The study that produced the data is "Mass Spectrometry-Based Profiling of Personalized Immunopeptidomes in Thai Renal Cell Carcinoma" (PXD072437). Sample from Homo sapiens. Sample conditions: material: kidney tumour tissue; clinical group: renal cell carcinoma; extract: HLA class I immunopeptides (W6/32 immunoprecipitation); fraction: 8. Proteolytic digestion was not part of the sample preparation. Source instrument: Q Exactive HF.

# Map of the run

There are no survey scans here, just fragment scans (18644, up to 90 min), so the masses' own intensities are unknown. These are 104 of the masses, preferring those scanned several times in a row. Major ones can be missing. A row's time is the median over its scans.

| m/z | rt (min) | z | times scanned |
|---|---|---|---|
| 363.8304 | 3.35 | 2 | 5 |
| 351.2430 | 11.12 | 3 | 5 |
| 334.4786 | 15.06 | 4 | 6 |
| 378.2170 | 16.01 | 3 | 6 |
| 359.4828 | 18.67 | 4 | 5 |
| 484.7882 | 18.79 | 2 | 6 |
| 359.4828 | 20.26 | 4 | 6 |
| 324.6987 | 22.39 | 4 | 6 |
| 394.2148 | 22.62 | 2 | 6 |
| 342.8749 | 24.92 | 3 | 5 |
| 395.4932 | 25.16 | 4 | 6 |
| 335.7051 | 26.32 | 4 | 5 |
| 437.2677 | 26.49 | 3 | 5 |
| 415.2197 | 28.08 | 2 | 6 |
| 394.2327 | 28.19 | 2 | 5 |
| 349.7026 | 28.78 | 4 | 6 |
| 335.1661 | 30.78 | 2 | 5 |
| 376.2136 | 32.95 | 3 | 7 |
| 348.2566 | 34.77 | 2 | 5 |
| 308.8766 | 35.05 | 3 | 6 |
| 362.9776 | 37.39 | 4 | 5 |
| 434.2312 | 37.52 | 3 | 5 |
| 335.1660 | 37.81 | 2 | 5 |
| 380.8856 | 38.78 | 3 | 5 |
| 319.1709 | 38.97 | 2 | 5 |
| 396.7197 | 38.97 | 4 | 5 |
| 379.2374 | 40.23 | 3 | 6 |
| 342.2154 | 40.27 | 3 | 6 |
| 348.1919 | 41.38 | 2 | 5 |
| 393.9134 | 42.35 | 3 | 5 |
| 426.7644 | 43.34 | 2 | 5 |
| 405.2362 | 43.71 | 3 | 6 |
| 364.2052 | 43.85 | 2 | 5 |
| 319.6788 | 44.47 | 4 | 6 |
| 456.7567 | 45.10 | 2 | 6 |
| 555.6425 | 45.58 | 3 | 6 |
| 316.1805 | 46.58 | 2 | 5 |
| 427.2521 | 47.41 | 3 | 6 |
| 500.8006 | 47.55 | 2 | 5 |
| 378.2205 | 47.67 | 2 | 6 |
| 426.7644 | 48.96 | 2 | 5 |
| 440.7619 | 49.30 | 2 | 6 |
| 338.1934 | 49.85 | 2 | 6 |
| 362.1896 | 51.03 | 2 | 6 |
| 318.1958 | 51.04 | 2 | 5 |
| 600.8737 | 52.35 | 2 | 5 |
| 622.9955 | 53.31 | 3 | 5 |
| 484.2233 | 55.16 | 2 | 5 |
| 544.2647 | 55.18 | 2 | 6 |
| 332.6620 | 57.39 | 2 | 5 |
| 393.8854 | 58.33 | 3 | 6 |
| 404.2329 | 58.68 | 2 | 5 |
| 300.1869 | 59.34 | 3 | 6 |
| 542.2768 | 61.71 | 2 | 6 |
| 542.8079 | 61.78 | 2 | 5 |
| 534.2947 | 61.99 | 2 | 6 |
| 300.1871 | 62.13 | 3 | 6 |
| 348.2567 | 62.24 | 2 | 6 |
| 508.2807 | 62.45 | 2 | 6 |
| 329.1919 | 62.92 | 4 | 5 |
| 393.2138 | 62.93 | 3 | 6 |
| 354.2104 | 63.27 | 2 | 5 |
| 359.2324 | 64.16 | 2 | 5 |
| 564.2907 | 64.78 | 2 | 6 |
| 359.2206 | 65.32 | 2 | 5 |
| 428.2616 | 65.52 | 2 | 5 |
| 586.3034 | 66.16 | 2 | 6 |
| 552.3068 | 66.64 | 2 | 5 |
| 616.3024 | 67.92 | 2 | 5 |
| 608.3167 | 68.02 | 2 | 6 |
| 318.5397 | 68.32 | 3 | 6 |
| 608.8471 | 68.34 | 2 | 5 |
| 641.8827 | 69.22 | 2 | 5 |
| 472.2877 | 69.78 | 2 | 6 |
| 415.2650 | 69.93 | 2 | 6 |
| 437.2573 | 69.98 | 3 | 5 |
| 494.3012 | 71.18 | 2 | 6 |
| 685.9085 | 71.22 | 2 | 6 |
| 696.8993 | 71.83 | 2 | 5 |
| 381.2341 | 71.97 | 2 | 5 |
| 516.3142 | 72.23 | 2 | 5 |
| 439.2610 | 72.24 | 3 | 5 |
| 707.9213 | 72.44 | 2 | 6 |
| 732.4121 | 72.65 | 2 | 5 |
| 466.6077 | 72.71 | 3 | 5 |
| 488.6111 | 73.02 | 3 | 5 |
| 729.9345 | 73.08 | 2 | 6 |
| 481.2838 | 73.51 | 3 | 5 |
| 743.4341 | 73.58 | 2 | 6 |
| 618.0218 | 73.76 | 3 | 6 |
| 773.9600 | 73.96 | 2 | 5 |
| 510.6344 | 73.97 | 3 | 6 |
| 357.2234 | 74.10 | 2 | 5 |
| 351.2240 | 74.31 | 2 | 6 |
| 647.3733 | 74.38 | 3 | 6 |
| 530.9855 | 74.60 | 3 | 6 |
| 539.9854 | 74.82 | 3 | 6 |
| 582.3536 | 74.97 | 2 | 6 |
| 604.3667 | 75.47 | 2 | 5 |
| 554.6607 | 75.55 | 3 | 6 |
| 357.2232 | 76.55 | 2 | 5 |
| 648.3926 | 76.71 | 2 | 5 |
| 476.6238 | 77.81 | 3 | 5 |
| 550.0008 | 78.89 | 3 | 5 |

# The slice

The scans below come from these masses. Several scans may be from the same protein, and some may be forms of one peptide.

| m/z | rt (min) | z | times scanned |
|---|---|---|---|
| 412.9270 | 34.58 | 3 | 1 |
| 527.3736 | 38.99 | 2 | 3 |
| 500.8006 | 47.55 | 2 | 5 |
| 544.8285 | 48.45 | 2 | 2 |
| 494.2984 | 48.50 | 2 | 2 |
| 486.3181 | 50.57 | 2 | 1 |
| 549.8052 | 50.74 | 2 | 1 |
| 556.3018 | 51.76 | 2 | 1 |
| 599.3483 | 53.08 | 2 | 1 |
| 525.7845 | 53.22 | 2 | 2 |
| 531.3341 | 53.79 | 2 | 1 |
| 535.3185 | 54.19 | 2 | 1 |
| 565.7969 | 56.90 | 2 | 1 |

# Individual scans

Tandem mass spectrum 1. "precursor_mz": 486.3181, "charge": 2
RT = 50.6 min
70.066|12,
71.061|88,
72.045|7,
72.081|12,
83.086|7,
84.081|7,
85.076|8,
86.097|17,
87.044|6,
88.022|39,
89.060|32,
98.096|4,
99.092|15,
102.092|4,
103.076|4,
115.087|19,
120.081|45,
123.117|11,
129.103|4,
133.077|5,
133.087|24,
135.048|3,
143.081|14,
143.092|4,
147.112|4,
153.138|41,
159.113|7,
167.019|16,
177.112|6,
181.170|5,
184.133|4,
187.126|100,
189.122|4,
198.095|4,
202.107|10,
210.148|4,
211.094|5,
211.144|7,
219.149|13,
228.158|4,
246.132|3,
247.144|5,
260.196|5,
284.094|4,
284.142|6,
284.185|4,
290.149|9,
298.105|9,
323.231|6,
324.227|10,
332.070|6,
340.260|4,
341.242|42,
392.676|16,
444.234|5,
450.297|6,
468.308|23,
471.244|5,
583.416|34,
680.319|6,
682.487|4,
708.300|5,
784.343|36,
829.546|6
Peak labels: 147.112: y1 +K; 260.196: y2 +L; 583.416: y5 +PLL; 682.487: y6 +V; 829.546: y7 +F; 143.081: b2 +AA; 290.149: b3 +F; 129.103: y1-H2O; 115.087: a2; 324.227: int PLL; 340.260: int LLL; 70.066: immonium P; 72.081: immonium V; 84.081: immonium K-NH3; 86.097: immonium L/I; 120.081: immonium F
Leading candidate: AAFVPLLLK (prob. 0.95)

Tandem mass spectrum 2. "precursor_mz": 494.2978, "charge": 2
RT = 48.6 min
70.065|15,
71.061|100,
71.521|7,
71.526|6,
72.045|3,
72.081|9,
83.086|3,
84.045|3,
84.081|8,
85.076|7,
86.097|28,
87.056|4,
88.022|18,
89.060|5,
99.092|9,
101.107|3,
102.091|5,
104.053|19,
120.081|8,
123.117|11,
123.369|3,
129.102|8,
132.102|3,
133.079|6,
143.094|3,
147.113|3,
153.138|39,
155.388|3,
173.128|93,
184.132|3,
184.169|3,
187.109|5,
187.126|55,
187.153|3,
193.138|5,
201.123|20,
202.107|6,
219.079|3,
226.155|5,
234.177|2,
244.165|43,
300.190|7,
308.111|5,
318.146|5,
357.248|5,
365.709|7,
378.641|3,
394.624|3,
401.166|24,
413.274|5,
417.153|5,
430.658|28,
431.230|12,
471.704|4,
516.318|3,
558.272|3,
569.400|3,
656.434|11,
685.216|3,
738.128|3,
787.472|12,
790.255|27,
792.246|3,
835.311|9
Peak labels: 147.113: y1 +K; 244.165: y2 +P; 357.248: y3 +I; 569.400: y5 +VL; 656.434: y6 +S; 787.472: y7 +M; 201.123: b2 +SL; 129.102: y1-H2O; 226.155: y2-H2O; 173.128: a2; 300.190: int SVL; 318.146: int MSV; 413.274: int SVLI; 431.230: int LMSV; 70.065: immonium P; 72.081: immonium V; 84.081: immonium K-NH3; 86.097: immonium L/I; 101.107: immonium K; 104.053: immonium M
Leading candidate: SLMSVLIPK (prob. 0.99)

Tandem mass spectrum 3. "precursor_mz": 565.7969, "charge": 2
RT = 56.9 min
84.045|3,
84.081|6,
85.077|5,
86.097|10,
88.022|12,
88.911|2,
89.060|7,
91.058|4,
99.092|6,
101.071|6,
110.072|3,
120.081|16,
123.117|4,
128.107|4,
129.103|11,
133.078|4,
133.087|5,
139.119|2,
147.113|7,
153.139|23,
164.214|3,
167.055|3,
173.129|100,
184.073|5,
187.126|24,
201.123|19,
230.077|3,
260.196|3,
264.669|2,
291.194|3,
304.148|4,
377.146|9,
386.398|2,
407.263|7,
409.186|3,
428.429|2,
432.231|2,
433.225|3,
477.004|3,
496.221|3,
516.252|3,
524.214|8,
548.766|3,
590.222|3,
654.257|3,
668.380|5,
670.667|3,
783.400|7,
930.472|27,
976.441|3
Peak labels: 147.113: y1 +K; 260.196: y2 +I; 407.263: y3 +F; 668.380: y5 +NF; 783.400: y6 +D; 930.472: y7 +F; 201.123: b2 +TV; 129.103: y1-H2O; 173.129: a2; 230.077: int DN; 377.146: int FDN; 409.186: int NFF; 524.214: int FDNF; 84.081: immonium K-NH3; 86.097: immonium L/I; 120.081: immonium F
Leading candidate: TVFDNFFIK (prob. 0.98)

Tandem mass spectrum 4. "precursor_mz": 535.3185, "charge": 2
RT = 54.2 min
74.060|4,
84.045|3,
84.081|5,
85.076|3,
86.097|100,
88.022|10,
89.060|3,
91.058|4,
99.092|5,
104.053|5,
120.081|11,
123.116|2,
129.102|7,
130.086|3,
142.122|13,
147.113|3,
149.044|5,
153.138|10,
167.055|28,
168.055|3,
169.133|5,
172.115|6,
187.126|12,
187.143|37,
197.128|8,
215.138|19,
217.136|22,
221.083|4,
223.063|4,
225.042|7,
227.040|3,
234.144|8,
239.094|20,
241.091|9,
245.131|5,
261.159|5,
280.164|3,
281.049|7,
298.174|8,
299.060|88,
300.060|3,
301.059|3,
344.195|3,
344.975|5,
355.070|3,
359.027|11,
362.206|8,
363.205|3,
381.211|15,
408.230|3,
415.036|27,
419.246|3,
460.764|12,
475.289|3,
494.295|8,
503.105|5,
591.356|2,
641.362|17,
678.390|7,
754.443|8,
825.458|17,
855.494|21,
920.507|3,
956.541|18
Peak labels: 147.113: y1 +K; 234.144: y2 +S; 381.211: y3 +F; 494.295: y4 +L; 641.362: y5 +F; 754.443: y6 +L; 855.494: y7 +T; 956.541: y8 +T; 215.138: b2 +IT; 129.102: y1-H2O; 130.086: y1-NH3; 363.205: y3-H2O; 419.246: y7-H2O 2+; 197.128: b2-H2O; 298.174: b3-H2O; 187.143: a2; 261.159: int LF; 344.195: int TLF-H2O; 362.206: int TLF; 408.230: int FLF; 475.289: int TLFL; 74.060: immonium T; 84.081: immonium K-NH3; 86.097: immonium L/I; 120.081: immonium F
Leading candidate: ITTLFLFSK (prob. 0.99)

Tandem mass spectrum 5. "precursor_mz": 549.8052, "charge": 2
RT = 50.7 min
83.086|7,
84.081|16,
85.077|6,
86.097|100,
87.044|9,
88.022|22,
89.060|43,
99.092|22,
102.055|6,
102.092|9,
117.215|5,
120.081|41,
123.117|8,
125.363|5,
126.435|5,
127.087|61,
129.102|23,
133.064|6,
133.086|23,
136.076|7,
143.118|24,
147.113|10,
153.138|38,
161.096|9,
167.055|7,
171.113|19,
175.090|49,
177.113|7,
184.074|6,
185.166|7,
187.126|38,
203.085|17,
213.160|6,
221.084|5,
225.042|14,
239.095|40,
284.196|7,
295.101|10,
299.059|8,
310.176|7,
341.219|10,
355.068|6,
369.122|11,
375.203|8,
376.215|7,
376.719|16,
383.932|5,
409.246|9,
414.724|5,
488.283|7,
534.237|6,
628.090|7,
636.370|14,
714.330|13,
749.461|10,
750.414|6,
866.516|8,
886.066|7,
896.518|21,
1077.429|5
Peak labels: 147.113: y1 +K; 310.176: y2 +Y; 409.246: y3 +V; 636.370: y5 +NL; 749.461: y6 +L; 896.518: y7 +F; 203.085: b2 +AM; 129.102: y1-H2O; 175.090: a2; 341.219: int LNL; 375.203: int FLN; 488.283: int FLNL; 84.081: immonium K-NH3; 86.097: immonium L/I; 120.081: immonium F; 136.076: immonium Y
Leading candidate: AMFLNLVYK (prob. 0.99)

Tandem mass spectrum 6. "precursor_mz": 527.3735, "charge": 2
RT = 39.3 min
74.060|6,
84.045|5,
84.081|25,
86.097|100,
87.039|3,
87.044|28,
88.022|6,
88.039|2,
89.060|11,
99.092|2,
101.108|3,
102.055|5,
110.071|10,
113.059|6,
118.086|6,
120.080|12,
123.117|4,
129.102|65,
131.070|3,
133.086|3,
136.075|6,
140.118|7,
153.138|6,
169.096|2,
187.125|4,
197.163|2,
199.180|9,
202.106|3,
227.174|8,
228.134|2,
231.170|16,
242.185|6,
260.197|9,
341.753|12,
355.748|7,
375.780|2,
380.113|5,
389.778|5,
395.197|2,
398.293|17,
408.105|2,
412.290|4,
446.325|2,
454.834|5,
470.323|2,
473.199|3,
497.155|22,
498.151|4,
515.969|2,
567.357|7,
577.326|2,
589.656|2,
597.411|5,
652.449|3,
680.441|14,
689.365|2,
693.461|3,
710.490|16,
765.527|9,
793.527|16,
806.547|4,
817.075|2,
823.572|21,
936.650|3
Peak labels: 118.086: y1 +V; 231.170: y2 +L; 242.185: b2 +KL; 597.411: b5 +KNL; 710.490: b6 +I; 355.748: b6 2+; 823.572: b7 +L; 412.290: b7 2+; 936.650: b8 +L; 693.461: b6-NH3; 806.547: b7-NH3; 101.108: a1; 84.081: immonium K-NH3; 86.097: immonium L/I
Leading candidate: KLKNLILLV (prob. 0.98)

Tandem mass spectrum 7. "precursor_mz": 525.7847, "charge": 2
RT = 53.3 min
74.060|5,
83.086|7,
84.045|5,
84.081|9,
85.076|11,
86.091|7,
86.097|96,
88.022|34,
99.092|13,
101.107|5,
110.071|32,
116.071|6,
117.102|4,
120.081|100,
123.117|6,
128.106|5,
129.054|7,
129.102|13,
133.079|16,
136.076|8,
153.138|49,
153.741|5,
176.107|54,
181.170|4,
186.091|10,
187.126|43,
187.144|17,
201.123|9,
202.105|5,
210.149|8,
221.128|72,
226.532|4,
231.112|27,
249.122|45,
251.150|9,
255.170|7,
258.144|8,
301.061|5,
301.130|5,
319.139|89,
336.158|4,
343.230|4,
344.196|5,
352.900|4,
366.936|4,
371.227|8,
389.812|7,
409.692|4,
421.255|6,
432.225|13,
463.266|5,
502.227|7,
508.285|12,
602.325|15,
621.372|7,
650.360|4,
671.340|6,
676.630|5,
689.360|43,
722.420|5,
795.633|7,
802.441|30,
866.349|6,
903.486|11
Peak labels: 319.139: y2 +HY; 432.225: y3 +I; 602.325: y5 +GL; 689.360: y6 +S; 802.441: y7 +I; 903.486: y8 +T; 249.122: b2 +FT; 301.130: y2-H2O; 671.340: y6-H2O; 231.112: b2-H2O; 344.196: b3-H2O; 221.128: a2; 201.123: int IS; 251.150: int IH; 258.144: int ISG; 371.227: int ISGL; 421.255: int GLIH; 74.060: immonium T; 86.097: immonium L/I; 110.071: immonium H; 120.081: immonium F; 136.076: immonium Y
Leading candidate: FTISGLIHY (prob. 0.99)

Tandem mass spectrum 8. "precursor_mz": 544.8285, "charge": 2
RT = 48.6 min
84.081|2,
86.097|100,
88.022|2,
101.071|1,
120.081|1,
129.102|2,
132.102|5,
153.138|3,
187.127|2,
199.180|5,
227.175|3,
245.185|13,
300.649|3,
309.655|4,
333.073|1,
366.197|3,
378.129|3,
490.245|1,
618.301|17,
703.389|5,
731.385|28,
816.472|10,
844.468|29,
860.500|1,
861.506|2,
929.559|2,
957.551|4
Peak labels: 132.102: y1 +L; 245.185: y2 +L; 490.245: b4; 618.301: b5 +Q; 309.655: b5 2+; 731.385: b6 +L; 366.197: b6 2+; 844.468: b7 +L; 957.551: b8 +L; 227.175: y2-H2O; 300.649: b5-H2O 2+; 703.389: a6; 816.472: a7; 929.559: a8; 86.097: immonium L/I; 101.071: immonium Q
Leading candidate: RMTTQLLLL (prob. 0.98)

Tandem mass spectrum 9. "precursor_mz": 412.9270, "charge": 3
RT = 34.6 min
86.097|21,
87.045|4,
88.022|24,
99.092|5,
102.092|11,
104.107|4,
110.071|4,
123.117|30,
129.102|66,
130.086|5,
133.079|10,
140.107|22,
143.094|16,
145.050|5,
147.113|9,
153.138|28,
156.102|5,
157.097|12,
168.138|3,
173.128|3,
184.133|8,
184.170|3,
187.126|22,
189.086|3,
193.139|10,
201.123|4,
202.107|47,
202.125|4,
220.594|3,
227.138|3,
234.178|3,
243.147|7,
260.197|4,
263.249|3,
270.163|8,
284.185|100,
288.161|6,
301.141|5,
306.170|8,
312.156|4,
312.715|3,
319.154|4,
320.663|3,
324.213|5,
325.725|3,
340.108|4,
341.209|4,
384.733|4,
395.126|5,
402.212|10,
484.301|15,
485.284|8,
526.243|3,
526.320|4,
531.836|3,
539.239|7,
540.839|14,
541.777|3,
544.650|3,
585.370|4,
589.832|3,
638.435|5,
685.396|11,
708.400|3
Peak labels: 147.113: y1 +K; 260.197: y2 +L; 638.435: y5 +HKI; 484.301: y8 2+ +SEL; 540.839: y9 2+ +L; 157.097: b2 +GV; 130.086: y1-NH3; 531.836: y9-H2O 2+; 129.102: a2; 86.097: immonium L/I; 110.071: immonium H
Leading candidate: GVLSELHKILK (prob. 0.90)

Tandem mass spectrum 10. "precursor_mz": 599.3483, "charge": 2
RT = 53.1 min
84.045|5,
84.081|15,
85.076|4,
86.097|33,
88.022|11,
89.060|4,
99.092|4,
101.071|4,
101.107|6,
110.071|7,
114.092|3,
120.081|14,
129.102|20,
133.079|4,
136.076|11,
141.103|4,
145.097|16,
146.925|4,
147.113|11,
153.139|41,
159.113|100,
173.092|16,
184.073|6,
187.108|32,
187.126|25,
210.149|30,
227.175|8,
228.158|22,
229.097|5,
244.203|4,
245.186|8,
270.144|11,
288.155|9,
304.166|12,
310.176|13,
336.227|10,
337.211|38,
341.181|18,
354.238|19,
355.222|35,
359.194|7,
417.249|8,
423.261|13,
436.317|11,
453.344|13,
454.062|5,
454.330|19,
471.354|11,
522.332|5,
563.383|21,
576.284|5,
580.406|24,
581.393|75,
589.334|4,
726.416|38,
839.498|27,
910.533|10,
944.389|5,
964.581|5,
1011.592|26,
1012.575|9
Peak labels: 147.113: y1 +K; 310.176: y2 +Y; 423.261: y3 +L; 522.332: y4 +V; 726.416: y6 +GF; 839.498: y7 +L; 910.533: y8 +A; 1011.592: y9 +T; 187.108: b2 +SV; 288.155: b3 +T; 359.194: b4 +A; 129.102: y1-H2O; 270.144: b3-H2O; 341.181: b4-H2O; 159.113: a2; 304.166: int GFV; 417.249: int LGFV; 84.081: immonium K-NH3; 86.097: immonium L/I; 101.107: immonium K; 120.081: immonium F; 136.076: immonium Y
Leading candidate: SVTALGFVLYK (prob. 0.99)

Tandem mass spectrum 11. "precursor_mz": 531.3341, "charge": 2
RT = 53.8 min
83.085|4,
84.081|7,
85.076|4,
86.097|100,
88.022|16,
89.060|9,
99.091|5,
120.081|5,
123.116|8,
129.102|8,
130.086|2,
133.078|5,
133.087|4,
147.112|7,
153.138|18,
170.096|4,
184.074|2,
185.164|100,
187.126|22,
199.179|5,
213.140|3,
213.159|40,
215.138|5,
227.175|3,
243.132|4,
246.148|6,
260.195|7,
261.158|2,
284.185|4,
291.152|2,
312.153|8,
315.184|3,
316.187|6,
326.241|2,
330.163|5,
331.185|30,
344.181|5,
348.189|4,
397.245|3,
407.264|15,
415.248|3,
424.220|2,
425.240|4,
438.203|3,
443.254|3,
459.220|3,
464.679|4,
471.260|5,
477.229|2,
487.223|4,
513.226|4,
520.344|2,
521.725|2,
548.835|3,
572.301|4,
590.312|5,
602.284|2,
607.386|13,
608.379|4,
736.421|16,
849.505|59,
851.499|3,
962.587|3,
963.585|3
Peak labels: 147.112: y1 +K; 260.195: y2 +L; 407.264: y3 +F; 520.344: y4 +I; 736.421: y6 +ES; 849.505: y7 +L; 962.587: y8 +I; 213.159: b2 +VI; 326.241: b3 +L; 129.102: y1-H2O; 130.086: y1-NH3; 185.164: a2; 199.179: int IL-CO; 215.138: int LE-CO; 227.175: int IL; 243.132: int LE; 261.158: int IF; 312.153: int LES-H2O; 330.163: int LES; 348.189: int SIF; 477.229: int ESIF; 84.081: immonium K-NH3; 86.097: immonium L/I; 120.081: immonium F; 963.585: y8 isotope
Leading candidate: VILESIFLK (prob. 0.95)

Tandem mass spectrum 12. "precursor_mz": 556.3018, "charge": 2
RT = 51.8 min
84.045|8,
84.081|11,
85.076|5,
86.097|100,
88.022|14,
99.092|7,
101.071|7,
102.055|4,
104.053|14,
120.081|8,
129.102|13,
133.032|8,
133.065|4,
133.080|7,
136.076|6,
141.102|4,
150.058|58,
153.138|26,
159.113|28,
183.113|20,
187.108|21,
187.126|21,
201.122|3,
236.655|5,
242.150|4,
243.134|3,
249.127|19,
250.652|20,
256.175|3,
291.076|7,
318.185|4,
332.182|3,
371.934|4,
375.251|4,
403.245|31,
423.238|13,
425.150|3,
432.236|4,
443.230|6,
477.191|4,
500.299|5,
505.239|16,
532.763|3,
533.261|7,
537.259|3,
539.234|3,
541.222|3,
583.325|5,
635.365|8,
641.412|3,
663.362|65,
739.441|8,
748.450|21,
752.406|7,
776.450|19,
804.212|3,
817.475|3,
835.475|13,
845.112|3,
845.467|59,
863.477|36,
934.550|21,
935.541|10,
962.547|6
Peak labels: 150.058: y1 +M; 249.127: y2 +V; 256.175: b2 +RV; 403.245: b3 +F; 500.299: b4 +P; 250.652: b4 2+; 663.362: b5 +Y; 332.182: b5 2+; 776.450: b6 +I; 863.477: b7 +S; 432.236: b7 2+; 962.547: b8 +V; 845.467: b7-H2O; 423.238: b7-H2O 2+; 375.251: a3; 635.365: a5; 748.450: a6; 934.550: a8; 159.113: int SV-CO; 183.113: int IS-H2O; 187.108: int SV; 201.122: int IS; 86.097: immonium L/I; 104.053: immonium M; 120.081: immonium F; 136.076: immonium Y
Leading candidate: RVFPYISVM (prob. 0.99)

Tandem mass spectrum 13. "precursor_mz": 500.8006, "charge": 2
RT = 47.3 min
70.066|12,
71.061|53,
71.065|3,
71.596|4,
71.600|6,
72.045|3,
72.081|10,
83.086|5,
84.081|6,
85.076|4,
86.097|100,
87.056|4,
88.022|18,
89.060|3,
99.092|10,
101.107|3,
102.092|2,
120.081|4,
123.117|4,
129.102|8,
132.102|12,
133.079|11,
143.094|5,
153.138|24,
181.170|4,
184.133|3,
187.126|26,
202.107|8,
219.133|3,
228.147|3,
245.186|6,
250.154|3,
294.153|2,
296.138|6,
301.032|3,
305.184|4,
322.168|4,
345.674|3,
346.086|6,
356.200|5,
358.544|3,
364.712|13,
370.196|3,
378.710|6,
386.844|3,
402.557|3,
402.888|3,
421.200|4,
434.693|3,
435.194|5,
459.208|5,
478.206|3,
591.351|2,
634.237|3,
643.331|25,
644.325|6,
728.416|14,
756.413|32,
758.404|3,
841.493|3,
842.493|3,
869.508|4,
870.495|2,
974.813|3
Peak labels: 132.102: y1 +L; 245.186: y2 +L; 228.147: b2 +AR; 643.331: b6; 322.168: b6 2+; 756.413: b7 +L; 378.710: b7 2+; 869.508: b8 +L; 370.196: b7-NH3 2+; 728.416: a7; 70.066: immonium P; 86.097: immonium L/I; 87.056: immonium N; 120.081: immonium F
Leading candidate: ARFPGNLLL (prob. 0.85) / anything else (prob. 0.15)

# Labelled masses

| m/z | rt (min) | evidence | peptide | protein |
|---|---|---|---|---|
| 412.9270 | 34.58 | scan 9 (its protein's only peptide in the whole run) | GVLSELHKILK | CDC42BPA (rests on one peptide) |
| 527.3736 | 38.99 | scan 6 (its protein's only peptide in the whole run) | KLKNLILLV | OAS3 (rests on one peptide) |
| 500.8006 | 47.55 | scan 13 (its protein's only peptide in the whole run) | ARFPGNLLL | TCAF1 (rests on one peptide) |
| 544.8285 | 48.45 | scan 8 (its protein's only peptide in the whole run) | RMTTQLLLL | FOLR1 (rests on one peptide) |
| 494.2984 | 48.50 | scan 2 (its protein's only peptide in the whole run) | SLMSVLIPK | ORMDL3 (rests on one peptide) |
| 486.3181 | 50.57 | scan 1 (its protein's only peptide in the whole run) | AAFVPLLLK | NCAPD2 (rests on one peptide) |
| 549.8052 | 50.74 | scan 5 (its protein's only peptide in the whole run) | AMFLNLVYK | CEBPZ (rests on one peptide) |
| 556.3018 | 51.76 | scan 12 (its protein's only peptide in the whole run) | RVFPYISVM | LMAN2 (rests on one peptide) |
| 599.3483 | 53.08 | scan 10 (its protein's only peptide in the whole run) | SVTALGFVLYK | MAOA (rests on one peptide) |
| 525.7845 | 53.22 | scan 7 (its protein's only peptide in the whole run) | FTISGLIHY | ADA2 (rests on one peptide) |
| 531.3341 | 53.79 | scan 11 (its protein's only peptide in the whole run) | VILESIFLK | BTK (rests on one peptide) |
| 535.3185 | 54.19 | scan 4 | ITTLFLFSK | NIPBL |
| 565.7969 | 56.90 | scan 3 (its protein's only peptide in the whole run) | TVFDNFFIK | SPRTN (rests on one peptide) |